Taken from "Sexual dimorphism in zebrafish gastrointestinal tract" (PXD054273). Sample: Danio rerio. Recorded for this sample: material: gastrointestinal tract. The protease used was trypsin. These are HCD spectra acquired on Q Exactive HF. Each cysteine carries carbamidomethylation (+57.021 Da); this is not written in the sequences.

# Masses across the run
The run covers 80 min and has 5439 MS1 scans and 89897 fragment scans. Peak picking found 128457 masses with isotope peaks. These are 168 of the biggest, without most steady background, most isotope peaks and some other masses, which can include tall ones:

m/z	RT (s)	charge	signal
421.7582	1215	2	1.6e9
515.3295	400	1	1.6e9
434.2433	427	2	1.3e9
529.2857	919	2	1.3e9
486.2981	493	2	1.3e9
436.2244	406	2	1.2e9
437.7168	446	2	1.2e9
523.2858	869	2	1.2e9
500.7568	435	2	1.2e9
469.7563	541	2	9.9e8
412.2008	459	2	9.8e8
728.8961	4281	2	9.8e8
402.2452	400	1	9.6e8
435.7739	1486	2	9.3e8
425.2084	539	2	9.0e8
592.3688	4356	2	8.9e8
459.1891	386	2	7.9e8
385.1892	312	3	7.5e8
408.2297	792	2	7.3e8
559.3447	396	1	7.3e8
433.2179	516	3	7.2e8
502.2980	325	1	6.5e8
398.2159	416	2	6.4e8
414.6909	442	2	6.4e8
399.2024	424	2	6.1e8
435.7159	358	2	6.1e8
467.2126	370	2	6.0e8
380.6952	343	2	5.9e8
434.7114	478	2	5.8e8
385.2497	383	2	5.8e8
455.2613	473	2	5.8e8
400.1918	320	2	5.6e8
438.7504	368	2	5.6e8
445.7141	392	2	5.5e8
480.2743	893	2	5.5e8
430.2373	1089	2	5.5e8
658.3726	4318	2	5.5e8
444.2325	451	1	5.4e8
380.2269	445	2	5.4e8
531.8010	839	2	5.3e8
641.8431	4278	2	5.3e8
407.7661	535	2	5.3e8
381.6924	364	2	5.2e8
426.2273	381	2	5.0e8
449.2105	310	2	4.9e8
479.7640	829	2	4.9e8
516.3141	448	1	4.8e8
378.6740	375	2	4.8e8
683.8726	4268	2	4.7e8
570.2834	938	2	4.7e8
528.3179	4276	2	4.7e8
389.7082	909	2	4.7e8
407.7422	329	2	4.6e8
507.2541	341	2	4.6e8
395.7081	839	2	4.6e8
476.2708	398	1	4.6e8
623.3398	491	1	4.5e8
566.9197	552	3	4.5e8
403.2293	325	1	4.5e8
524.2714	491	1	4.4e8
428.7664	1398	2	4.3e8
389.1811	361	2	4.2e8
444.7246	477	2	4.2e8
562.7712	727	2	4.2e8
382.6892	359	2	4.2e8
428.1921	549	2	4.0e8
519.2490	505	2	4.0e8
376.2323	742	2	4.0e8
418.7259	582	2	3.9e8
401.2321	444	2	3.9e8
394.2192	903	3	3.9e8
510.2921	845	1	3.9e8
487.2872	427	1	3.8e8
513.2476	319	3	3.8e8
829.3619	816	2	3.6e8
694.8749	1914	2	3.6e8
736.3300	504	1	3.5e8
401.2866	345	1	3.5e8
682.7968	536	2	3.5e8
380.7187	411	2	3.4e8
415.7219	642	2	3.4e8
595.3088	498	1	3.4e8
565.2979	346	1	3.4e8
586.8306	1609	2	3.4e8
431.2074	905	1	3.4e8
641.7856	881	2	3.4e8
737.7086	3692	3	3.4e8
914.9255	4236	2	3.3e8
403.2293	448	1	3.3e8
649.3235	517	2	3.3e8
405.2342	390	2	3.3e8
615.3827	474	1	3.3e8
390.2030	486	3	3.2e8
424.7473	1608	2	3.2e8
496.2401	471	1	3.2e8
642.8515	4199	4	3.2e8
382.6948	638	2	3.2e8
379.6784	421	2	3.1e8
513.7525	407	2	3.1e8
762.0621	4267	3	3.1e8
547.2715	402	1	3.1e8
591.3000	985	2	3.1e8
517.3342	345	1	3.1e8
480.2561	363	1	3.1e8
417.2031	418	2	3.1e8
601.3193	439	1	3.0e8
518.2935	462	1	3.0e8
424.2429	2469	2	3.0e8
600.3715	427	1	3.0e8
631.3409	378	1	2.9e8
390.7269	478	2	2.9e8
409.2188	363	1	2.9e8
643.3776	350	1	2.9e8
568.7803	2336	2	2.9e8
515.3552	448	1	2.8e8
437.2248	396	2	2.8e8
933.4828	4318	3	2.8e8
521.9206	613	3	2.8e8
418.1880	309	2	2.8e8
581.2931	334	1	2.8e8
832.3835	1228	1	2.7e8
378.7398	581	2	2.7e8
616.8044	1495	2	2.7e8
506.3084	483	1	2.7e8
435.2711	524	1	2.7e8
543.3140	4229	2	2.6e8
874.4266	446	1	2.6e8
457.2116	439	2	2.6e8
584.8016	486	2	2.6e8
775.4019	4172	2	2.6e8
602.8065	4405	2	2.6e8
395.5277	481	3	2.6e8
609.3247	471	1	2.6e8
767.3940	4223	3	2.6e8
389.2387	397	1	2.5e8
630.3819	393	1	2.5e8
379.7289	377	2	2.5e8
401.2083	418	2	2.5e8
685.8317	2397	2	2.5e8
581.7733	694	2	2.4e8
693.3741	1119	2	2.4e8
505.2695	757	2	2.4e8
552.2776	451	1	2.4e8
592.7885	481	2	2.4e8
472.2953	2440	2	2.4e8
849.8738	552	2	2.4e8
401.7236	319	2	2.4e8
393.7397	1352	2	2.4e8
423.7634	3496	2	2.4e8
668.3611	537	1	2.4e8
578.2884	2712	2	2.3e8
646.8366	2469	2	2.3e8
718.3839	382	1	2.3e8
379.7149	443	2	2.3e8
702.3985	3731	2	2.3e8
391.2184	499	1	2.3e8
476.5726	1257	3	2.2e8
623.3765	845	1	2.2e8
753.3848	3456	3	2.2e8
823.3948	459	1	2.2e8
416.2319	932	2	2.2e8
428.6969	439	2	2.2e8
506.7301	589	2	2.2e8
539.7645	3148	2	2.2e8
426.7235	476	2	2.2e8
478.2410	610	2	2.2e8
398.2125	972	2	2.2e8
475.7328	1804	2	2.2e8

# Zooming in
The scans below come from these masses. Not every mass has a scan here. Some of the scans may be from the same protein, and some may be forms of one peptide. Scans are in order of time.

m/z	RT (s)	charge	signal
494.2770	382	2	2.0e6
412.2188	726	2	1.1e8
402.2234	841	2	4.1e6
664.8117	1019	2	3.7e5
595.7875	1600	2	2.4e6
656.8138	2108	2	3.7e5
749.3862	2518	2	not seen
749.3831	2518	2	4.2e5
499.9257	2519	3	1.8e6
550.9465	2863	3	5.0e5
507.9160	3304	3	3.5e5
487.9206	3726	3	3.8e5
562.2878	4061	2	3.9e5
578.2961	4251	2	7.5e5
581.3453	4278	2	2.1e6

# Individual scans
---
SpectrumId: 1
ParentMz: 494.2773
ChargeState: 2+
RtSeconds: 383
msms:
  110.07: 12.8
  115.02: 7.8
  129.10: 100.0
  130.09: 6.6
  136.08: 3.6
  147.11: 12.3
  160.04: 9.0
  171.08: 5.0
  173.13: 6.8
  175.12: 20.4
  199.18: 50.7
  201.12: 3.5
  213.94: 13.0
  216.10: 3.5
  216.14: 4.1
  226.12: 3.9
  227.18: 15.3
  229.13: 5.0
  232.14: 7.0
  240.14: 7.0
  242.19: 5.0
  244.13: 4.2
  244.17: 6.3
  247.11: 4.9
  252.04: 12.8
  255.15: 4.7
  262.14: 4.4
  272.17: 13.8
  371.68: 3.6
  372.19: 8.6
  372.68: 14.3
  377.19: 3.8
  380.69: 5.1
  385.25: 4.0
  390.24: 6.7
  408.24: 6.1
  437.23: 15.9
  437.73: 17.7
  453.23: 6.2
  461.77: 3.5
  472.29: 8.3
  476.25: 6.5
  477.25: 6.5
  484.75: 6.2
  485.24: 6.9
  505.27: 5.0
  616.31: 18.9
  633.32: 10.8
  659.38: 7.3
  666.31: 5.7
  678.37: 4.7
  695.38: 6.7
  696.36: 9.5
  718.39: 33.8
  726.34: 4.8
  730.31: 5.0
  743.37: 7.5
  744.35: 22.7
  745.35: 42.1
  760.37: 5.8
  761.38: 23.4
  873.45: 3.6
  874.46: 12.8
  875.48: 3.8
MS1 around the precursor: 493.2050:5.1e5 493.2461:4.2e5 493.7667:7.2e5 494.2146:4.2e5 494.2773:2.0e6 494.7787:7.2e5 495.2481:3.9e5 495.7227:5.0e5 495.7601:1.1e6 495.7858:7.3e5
Candidate sequences:
1. LLQQDKDK [near certain]
Source protein: Desmoplakin-A (dspa, A0A8M2BID5)
Matched peaks: 129.10 is y1-H2O; 130.09 is y1-NH3; 147.11 is y1; 199.18 is a2; 227.18 is b2; 244.13 is y2-H2O; 262.14 is y2; 372.19 is y6-H2O++; 372.68 is y6-NH3++; 390.24 is y3; 437.73 is y7++; 505.27 is y4; 616.31 is y5-NH3; 633.32 is y5; 743.37 is y6-H2O; 744.35 is y6-NH3; 761.38 is y6; 874.46 is y7

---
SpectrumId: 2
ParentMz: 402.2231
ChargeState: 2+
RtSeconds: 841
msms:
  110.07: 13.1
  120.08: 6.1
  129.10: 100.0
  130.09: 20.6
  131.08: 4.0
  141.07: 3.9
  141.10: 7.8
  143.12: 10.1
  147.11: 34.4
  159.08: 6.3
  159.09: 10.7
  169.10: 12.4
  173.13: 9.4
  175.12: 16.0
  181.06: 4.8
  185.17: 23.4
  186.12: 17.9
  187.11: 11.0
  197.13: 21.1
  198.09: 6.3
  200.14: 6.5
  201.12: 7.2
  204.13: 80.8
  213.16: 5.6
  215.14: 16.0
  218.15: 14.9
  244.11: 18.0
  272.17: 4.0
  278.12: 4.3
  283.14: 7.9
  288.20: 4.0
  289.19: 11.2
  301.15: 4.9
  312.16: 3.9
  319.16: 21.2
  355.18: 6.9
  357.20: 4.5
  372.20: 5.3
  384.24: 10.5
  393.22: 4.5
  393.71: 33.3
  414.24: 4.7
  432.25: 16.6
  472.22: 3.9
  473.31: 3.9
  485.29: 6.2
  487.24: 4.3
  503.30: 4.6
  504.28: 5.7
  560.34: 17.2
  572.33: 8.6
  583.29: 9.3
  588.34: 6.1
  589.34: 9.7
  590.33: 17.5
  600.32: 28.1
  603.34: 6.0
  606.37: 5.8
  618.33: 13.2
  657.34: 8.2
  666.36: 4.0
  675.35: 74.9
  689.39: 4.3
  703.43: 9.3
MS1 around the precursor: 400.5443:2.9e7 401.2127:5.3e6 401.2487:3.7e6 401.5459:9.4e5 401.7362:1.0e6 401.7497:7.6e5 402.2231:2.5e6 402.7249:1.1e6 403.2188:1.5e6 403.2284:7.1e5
Candidate sequences:
1. KGWLDGK [near certain]
Source protein: Desmoplakin-A (dspa, A0A8M2BID5)
Matched peaks: 129.10 is y1-H2O; 130.09 is y1-NH3; 147.11 is y1; 159.09 is imm. W; 169.10 is b2-NH3; 186.12 is b2; 187.11 is y2-NH3; 204.13 is y2; 244.11 is internal GW; 301.15 is y3-H2O; 319.16 is y3; 355.18 is b3-NH3; 357.20 is internal GWL; 372.20 is b3; 393.22 is p-H2O++; 393.71 is p-NH3++; 414.24 is y4-H2O; 432.25 is y4; 485.29 is b4; 583.29 is b5-NH3; 600.32 is b5; 618.33 is y5; 657.34 is b6; 675.35 is y6

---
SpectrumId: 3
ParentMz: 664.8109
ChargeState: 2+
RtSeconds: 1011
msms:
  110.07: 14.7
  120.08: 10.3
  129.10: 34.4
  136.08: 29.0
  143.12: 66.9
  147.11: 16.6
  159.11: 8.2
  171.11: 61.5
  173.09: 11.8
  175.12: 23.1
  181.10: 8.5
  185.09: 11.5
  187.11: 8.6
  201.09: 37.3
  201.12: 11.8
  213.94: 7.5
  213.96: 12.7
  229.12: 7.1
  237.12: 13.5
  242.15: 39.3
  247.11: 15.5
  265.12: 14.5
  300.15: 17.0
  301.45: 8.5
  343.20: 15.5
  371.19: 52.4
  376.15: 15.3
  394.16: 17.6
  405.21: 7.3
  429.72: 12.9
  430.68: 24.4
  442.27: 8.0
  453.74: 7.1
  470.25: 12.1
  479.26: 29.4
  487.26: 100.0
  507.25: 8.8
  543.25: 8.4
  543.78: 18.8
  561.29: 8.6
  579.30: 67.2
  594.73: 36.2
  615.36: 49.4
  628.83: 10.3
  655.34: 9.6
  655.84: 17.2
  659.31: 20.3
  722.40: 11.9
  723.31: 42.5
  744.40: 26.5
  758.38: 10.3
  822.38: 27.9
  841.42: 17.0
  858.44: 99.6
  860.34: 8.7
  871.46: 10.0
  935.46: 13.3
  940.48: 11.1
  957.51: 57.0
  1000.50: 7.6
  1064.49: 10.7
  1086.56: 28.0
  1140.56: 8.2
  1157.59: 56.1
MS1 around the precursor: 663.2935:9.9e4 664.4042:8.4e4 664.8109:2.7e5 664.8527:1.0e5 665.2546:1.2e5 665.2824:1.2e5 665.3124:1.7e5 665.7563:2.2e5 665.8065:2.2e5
Candidate sequences:
1. YTELVGQM[Oxidation]TDR [near certain]
Source protein: Desmoplakin-A (dspa, A0A8M2BID5)
Matched peaks: 136.08 is imm. Y; 175.12 is y1; 237.12 is a2; 247.11 is b2-H2O; 265.12 is b2; 376.15 is b3-H2O; 394.16 is b3; 507.25 is b4; 659.31 is y6-CH4SO; 723.31 is y6; 758.38 is y7-CH4SO; 822.38 is y7; 871.46 is y8-CH4SO; 935.46 is y8; 1000.50 is y9-CH4SO; 1064.49 is y9

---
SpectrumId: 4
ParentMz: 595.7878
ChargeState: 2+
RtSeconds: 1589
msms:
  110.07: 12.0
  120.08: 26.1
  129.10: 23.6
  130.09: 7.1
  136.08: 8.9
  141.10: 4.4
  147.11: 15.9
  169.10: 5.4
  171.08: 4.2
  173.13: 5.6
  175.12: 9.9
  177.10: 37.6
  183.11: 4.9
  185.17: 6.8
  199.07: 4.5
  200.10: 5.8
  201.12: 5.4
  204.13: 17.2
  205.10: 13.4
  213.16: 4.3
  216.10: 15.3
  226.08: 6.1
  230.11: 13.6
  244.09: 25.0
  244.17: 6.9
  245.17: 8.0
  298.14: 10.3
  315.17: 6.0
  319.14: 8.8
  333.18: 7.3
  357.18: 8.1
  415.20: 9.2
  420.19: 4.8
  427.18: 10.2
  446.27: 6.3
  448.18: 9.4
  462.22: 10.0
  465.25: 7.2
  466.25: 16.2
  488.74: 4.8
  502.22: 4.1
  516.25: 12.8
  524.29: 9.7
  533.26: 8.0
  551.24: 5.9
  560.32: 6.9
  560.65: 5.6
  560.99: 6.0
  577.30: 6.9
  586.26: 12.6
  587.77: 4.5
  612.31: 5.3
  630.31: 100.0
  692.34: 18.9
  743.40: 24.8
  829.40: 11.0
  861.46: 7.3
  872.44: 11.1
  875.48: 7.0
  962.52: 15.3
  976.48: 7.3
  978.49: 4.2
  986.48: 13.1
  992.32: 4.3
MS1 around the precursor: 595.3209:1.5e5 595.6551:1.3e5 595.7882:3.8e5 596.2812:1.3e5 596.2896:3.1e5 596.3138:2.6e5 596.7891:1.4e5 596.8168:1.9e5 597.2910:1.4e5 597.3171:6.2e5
Candidate sequences:
1. GFNELPAEEGK [near certain]
Source protein: Calcium-transporting ATPase (atp2a1, Q642Z0)
Matched peaks: 120.08 is imm. F; 129.10 is y1-H2O; 130.09 is y1-NH3; 141.10 is internal PA-CO; 147.11 is y1; 169.10 is internal PA; 177.10 is a2; 204.13 is y2; 205.10 is b2; 216.10 is internal NE-CO; 226.08 is internal NE-H2O; 244.09 is internal NE; 298.14 is internal PAE; 315.17 is y3-H2O; 319.14 is b3; 333.18 is y3; 357.18 is internal NEL; 427.18 is internal PAEE; 448.18 is b4; 462.22 is y4; 630.31 is y6; 743.40 is y7; 872.44 is y8; 986.48 is y9

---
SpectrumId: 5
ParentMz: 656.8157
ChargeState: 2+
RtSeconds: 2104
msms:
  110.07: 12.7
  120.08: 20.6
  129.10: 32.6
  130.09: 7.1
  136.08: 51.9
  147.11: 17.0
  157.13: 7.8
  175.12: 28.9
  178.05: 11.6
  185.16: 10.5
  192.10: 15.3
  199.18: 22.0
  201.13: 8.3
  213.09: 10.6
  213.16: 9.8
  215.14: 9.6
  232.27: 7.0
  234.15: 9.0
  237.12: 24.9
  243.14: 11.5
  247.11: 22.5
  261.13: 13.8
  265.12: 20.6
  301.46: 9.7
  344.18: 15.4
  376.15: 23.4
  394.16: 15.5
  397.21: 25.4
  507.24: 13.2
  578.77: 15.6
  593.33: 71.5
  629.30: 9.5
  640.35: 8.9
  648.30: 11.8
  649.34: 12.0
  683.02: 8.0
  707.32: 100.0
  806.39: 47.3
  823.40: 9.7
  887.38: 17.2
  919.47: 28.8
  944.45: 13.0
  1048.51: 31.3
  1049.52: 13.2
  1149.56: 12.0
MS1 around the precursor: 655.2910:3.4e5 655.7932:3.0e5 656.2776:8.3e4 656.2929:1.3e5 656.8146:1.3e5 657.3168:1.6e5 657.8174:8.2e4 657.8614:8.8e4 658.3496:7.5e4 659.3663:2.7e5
Against scan 3, the neutral mass is about 15.99 Da lighter. The peaks in common include that scan's b2, b3, b4 and y1. Shifted by that mass: that scan's y6 to 707.32, y7 to 806.39, y8 to 919.47, y9 to 1048.51.
Candidate sequences:
1. YTELVGQMTDR [near certain]
Source protein: Desmoplakin-A (dspa, A0A8M2BID5)
Matched peaks: 136.08 is imm. Y; 175.12 is y1; 185.16 is internal LV-CO; 213.16 is internal LV; 215.14 is internal EL-CO; 237.12 is a2; 243.14 is internal EL; 247.11 is b2-H2O; 265.12 is b2; 344.18 is internal TEL; 376.15 is b3-H2O; 394.16 is b3; 507.24 is b4; 648.30 is p-NH3++; 707.32 is y6; 806.39 is y7; 919.47 is y8; 1048.51 is y9; 1149.56 is y10

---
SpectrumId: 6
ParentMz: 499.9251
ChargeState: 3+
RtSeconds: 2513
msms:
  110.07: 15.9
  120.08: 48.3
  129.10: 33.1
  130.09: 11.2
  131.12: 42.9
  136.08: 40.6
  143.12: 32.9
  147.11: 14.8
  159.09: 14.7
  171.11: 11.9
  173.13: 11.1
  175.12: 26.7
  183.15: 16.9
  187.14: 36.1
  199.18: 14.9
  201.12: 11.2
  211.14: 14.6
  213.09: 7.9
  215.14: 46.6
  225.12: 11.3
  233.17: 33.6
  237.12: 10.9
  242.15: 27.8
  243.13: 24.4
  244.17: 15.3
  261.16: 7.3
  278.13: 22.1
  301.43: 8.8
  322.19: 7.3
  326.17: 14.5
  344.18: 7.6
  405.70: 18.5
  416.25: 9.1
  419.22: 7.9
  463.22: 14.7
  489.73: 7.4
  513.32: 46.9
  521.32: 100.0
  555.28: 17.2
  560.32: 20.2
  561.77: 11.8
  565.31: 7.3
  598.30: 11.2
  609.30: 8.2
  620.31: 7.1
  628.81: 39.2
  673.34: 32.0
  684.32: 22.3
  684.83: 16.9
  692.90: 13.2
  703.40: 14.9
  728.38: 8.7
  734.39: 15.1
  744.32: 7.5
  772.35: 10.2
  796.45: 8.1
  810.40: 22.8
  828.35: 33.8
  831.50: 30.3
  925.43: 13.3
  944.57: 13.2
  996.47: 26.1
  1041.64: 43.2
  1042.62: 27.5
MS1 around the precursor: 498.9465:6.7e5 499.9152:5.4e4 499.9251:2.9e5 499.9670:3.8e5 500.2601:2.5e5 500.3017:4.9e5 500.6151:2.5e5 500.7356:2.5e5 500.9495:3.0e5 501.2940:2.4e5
Candidate sequences:
1. LQFIADHCPQLR [near certain]
Source protein: COP9 signalosome complex subunit 1 isoform X1 (gps1, A0AC58IZP2)
Matched peaks: 110.07 is imm. H; 120.08 is imm. F; 175.12 is y1; 225.12 is b2-NH3; 242.15 is b2; 405.70 is y6++; 463.22 is y7++; 489.73 is y8-H2O++; 513.32 is y4; 555.28 is y9++; 620.31 is y10-NH3++; 628.81 is y10++; 673.34 is y5; 810.40 is y6; 925.43 is y7; 996.47 is y8

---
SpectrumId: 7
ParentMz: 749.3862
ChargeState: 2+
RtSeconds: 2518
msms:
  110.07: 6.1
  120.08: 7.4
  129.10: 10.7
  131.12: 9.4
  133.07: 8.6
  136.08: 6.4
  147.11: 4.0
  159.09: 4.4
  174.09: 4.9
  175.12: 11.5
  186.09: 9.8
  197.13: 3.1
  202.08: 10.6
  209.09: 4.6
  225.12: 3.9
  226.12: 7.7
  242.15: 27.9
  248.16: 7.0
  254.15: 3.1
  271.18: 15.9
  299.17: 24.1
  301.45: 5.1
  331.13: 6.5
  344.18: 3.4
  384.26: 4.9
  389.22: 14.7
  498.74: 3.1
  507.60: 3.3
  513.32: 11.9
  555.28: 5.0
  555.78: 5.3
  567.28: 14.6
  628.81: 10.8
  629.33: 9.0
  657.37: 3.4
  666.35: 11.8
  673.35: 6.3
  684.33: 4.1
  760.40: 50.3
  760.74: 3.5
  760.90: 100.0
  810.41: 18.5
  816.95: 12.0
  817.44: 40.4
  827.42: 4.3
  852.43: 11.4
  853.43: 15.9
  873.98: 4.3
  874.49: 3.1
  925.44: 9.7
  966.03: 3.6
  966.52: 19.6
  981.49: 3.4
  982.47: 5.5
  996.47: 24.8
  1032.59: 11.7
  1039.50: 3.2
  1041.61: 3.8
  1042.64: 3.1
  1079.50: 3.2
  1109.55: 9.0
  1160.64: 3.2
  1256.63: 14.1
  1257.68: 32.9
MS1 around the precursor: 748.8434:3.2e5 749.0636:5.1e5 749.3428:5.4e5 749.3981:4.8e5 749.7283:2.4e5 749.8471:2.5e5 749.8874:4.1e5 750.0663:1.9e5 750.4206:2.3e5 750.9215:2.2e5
Same neutral mass as scan 6, in a different charge state and at about the same time. Recurring here: scan 6's y1, y4, y5, y6, y7, y8, y9++ and y10++.
Candidate sequences:
1. LQFIADHCPQLR [near certain]
Source protein: COP9 signalosome complex subunit 1 isoform X1 (gps1, A0AC58IZP2)
Matched peaks: 110.07 is imm. H; 120.08 is imm. F; 175.12 is y1; 225.12 is b2-NH3; 242.15 is b2; 271.18 is y2-NH3; 389.22 is b3; 498.74 is y8++; 513.32 is y4; 555.28 is y9++; 555.78 is y9++ isotope; 628.81 is y10++; 673.35 is y5; 684.33 is y11-NH3++; 810.41 is y6; 925.44 is y7; 996.47 is y8; 1109.55 is y9; 1256.63 is y10

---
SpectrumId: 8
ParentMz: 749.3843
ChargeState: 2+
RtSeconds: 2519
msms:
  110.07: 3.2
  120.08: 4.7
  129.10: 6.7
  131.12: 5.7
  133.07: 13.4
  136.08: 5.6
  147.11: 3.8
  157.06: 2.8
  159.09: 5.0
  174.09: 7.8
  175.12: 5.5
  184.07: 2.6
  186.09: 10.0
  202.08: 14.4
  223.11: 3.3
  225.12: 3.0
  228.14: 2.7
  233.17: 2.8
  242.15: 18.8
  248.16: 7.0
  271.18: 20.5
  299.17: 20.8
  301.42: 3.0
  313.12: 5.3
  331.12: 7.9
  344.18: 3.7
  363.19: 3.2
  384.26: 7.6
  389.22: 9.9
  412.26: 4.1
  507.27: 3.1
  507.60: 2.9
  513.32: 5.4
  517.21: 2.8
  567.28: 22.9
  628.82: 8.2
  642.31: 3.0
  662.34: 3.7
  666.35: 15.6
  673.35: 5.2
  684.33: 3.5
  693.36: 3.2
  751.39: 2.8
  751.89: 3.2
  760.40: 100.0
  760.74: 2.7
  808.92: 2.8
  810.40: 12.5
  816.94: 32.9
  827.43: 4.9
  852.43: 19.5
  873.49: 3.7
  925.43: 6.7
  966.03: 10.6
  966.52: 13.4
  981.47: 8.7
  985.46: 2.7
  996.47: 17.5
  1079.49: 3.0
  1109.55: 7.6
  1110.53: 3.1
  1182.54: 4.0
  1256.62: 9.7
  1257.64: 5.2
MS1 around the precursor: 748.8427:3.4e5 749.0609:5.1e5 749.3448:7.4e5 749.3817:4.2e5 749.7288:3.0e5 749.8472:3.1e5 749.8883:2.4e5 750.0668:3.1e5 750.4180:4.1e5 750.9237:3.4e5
The same neutral mass as scan 6, at another charge and at about the same time. Shared peaks include scan 6's b2, y1, y4, y5, y6, y7, y8 and y10++.
Candidate sequences:
1. LQFIADHCPQLR [near certain]
Source protein: COP9 signalosome complex subunit 1 isoform X1 (gps1, A0AC58IZP2)
Matched peaks: 110.07 is imm. H; 120.08 is imm. F; 175.12 is y1; 225.12 is b2-NH3; 242.15 is b2; 271.18 is y2-NH3; 389.22 is b3; 513.32 is y4; 628.82 is y10++; 662.34 is b11++; 673.35 is y5; 684.33 is y11-NH3++; 810.40 is y6; 925.43 is y7; 985.46 is b8; 996.47 is y8; 1109.55 is y9; 1256.62 is y10

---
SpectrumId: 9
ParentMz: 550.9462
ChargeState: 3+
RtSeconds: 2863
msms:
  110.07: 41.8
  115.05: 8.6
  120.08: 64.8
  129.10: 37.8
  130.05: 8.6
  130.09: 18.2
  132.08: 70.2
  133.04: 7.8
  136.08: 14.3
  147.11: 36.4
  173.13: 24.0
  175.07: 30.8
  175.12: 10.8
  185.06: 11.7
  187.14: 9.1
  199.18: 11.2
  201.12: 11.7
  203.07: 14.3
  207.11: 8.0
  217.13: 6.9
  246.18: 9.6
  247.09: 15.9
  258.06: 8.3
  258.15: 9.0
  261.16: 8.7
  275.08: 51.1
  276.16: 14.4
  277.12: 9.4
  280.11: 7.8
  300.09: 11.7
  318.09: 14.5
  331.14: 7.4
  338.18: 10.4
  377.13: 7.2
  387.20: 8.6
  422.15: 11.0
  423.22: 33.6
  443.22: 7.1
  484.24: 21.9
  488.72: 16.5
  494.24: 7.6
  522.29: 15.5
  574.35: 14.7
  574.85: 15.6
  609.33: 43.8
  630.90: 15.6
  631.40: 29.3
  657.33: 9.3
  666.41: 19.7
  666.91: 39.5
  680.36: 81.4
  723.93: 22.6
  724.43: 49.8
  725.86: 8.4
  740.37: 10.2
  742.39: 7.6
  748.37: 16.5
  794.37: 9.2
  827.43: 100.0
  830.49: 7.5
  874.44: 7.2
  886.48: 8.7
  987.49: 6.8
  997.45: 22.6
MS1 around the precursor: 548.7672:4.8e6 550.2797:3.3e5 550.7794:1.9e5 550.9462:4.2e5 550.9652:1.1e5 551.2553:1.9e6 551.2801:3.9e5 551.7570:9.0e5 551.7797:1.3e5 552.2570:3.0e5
Candidate sequences:
1. SLHVDITHWNDSVK [very likely]
Source protein: Dihydropyrimidinase-related protein 3 (dpysl3, Q52PJ5)
Matched peaks: 110.07 is imm. H; 129.10 is y1-H2O; 130.09 is y1-NH3; 147.11 is y1; 173.13 is a2; 201.12 is b2; 246.18 is y2; 338.18 is b3; 443.22 is y7++; 484.24 is y12+++; 657.33 is y11++; 725.86 is y12++; 748.37 is y6

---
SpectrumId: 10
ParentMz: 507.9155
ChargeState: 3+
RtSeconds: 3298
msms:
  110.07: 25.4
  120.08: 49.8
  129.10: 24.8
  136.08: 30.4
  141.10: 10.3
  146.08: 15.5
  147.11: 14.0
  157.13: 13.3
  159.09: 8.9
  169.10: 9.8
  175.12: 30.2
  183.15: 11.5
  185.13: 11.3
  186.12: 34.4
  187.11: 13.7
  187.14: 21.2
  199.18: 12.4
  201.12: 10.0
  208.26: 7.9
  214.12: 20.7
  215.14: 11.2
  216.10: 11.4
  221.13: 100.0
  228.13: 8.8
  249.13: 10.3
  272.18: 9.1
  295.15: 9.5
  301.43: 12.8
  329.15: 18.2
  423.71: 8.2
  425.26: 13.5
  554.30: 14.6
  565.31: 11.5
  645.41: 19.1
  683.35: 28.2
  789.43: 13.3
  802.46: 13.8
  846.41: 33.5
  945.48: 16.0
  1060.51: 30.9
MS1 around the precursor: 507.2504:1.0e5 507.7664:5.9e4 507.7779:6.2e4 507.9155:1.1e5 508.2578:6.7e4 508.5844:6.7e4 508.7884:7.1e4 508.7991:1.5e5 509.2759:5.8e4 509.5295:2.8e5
Candidate sequences:
1. TFNVDVYEEIHR [near certain]
Source protein: COP9 signalosome complex subunit 1 isoform X1 (gps1, A0AC58IZP2)
Matched peaks: 110.07 is imm. H; 120.08 is imm. F; 136.08 is imm. Y; 175.12 is y1; 186.12 is internal NV-CO; 214.12 is internal NV; 221.13 is a2; 249.13 is b2; 295.15 is y2-NH3; 329.15 is internal NVD; 423.71 is y6++; 425.26 is y3; 554.30 is y4; 683.35 is y5; 846.41 is y6; 945.48 is y7; 1060.51 is y8

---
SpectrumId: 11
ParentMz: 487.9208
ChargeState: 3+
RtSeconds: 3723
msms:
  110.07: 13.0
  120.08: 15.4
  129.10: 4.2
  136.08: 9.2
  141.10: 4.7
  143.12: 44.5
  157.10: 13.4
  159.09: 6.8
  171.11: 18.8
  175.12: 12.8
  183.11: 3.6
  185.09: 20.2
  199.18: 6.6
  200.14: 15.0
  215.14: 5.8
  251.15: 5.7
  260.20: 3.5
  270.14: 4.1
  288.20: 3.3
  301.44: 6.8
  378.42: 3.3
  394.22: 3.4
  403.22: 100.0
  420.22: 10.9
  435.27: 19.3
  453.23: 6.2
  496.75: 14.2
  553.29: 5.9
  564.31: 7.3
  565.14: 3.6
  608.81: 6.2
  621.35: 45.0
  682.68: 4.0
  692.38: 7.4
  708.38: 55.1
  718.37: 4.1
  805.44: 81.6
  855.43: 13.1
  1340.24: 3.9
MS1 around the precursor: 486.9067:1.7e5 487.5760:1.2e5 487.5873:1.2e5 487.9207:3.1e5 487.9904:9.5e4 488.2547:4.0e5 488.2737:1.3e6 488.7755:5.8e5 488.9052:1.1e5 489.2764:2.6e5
Candidate sequences:
1. NLEIHYQEFLR [near certain]
Source protein: Desmoplakin-A (dspa, A0A8M2BID5)
Matched peaks: 110.07 is imm. H; 120.08 is imm. F; 136.08 is imm. Y; 175.12 is y1; 200.14 is a2; 288.20 is y2; 435.27 is y3; 453.23 is b4-NH3; 496.75 is y7++; 553.29 is y8++; 564.31 is y4; 608.81 is y9-H2O++; 692.38 is y5; 855.43 is y6

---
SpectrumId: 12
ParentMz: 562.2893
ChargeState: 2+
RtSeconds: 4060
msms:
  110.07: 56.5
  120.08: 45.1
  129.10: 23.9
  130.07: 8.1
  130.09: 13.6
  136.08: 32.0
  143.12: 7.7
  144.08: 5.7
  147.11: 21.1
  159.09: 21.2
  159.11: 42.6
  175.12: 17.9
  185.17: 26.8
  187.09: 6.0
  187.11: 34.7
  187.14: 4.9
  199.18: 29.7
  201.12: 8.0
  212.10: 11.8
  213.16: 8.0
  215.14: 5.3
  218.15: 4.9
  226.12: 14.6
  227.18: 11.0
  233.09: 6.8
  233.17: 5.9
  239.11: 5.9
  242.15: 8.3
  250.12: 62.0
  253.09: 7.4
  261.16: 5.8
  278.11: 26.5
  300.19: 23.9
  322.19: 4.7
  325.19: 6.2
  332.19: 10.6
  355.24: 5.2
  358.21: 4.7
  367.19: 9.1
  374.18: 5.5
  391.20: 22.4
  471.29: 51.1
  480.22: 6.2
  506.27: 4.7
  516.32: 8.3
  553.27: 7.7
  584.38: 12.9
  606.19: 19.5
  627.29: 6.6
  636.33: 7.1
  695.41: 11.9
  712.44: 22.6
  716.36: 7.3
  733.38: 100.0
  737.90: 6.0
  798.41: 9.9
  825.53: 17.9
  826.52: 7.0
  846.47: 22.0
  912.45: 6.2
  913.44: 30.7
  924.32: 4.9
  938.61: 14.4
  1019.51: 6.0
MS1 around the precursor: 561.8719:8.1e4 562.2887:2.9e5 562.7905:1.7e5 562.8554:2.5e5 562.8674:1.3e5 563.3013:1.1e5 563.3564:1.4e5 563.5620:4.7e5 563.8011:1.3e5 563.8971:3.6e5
Candidate sequences:
1. NYLPFWQR [toss-up]
Source protein: Cytochrome P450, family 27, subfamily A, polypeptide 7 (cyp27a1.1, F1Q7H1), if the peptide is right
Matched peaks: 120.08 is imm. F; 136.08 is imm. Y; 159.09 is imm. W; 175.12 is y1; 250.12 is a2; 278.11 is b2; 367.19 is y5++; 374.18 is b3-NH3; 391.20 is b3; 636.33 is y4; 716.36 is y5-NH3; 733.38 is y5; 846.47 is y6
Another precursor seems to contribute: SVLLQIPNLK, charge 2, m/z 562.85; its peaks: 147.11 is y1; 187.11 is b2; 300.19 is b3; 471.29 is y4; 584.38 is y5; 712.44 is y6; 938.61 is y8

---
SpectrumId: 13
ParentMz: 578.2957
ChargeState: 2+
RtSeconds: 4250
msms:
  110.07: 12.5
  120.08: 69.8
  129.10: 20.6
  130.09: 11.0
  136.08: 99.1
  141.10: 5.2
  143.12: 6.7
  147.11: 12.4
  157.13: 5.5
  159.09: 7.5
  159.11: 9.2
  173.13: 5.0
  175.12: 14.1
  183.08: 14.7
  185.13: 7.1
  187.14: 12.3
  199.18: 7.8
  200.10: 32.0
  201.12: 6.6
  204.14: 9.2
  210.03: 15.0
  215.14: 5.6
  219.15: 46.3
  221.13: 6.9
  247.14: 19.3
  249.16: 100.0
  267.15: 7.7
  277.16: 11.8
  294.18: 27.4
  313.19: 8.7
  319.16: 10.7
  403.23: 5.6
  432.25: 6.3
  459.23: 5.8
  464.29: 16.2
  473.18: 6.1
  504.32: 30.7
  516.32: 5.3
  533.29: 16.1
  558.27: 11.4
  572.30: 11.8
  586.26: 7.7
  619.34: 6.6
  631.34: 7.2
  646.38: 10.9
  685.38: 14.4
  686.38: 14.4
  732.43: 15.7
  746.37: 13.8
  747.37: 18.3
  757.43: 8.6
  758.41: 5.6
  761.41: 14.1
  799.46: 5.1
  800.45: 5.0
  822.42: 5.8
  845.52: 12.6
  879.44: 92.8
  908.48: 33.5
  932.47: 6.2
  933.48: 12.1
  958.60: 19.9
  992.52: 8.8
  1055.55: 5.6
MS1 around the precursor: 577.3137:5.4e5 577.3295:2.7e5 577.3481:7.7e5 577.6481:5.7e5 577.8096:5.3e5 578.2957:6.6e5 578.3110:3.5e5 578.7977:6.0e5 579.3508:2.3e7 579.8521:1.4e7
Candidate sequences:
1. YIGGWDGIFK [near certain]
Source protein: Cytochrome P450, family 27, subfamily A, polypeptide 7 (cyp27a1.1, F1Q7H1)
Matched peaks: 120.08 is imm. F; 129.10 is y1-H2O; 130.09 is y1-NH3; 136.08 is imm. Y; 147.11 is y1; 159.09 is imm. W; 249.16 is a2; 277.16 is b2; 294.18 is y2; 464.29 is y4; 822.42 is y7; 879.44 is y8; 992.52 is y9
Another precursor seems to contribute: RWQTLLSVDDLVER, charge 3, m/z 577.31; its peaks: 175.12 is y1; 403.23 is y3; 516.32 is y4; 572.30 is b4; 631.34 is y5; 685.38 is b5; 746.37 is y6; 932.47 is y8

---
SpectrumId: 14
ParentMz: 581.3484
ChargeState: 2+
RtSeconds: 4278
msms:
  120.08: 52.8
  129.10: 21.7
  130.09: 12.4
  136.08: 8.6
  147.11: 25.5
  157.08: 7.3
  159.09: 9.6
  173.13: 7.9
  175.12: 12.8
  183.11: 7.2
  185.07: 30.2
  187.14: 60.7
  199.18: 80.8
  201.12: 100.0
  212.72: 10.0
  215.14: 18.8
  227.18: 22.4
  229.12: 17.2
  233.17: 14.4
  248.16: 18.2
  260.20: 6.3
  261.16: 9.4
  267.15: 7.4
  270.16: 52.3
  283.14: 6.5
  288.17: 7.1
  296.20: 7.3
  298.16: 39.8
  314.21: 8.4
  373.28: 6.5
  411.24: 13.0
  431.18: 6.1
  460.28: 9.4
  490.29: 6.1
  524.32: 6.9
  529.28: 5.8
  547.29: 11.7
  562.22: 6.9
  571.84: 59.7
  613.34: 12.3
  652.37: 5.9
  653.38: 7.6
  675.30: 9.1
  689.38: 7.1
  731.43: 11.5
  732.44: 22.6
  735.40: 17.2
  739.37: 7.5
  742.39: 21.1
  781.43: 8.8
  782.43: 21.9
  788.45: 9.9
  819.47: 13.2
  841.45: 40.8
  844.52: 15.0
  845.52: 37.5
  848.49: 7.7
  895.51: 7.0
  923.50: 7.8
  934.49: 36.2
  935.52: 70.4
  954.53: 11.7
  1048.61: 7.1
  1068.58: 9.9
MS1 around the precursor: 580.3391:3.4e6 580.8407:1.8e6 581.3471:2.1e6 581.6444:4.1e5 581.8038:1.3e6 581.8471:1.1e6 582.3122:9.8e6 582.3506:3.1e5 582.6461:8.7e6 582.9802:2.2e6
Candidate sequences:
1. IISLFQAIEK [near certain]
Source protein: Desmoplakin-A (dspa, A0A8M2BID5)
Matched peaks: 120.08 is imm. F; 129.10 is y1-H2O; 130.09 is y1-NH3; 147.11 is y1; 199.18 is a2; 227.18 is b2; 296.20 is b3-H2O; 314.21 is b3; 460.28 is y4; 735.40 is y6; 848.49 is y7; 935.52 is y8; 1048.61 is y9
Another precursor seems to contribute: TIVTDFNIVESTLHR, charge 3, m/z 582.31; its peaks: 175.12 is y1; 215.14 is b2; 613.34 is y5; 742.39 is y6; 841.45 is y7; 954.53 is y8; 1068.58 is y9

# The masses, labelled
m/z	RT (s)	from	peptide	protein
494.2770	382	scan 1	LLQQDKDK	dspa
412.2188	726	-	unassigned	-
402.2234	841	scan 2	KGWLDGK	dspa
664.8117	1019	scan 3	YTELVGQM[Oxidation]TDR	dspa
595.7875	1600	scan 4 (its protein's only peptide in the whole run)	GFNELPAEEGK	atp2a1 (rests on one peptide)
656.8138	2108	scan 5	YTELVGQMTDR	dspa
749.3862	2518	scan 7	LQFIADHCPQLR	gps1
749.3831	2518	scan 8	LQFIADHCPQLR	gps1
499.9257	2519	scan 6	LQFIADHCPQLR	gps1
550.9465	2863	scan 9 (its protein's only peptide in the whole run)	SLHVDITHWNDSVK	dpysl3 (rests on one peptide)
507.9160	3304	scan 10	TFNVDVYEEIHR	gps1
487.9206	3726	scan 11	NLEIHYQEFLR	dspa
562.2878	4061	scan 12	NYLPFWQR (uncertain)	cyp27a1.1, if the peptide is right
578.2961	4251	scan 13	YIGGWDGIFK	cyp27a1.1
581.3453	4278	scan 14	IISLFQAIEK	dspa

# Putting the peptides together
- Scans 1, 2, 3, 5, 11 and 14: 5 peptides of Desmoplakin-A (dspa, A0A8M2BID5). These scans cover residues 597-607, 894-904, 1260-1267, 1544-1553 and 1950-1956 of its 2059 residues.
- Scans 6, 7, 8 and 10: 2 peptides of COP9 signalosome complex subunit 1 isoform X1 (gps1, A0AC58IZP2). These scans cover residues 119-130 and 144-155 of its 547 residues.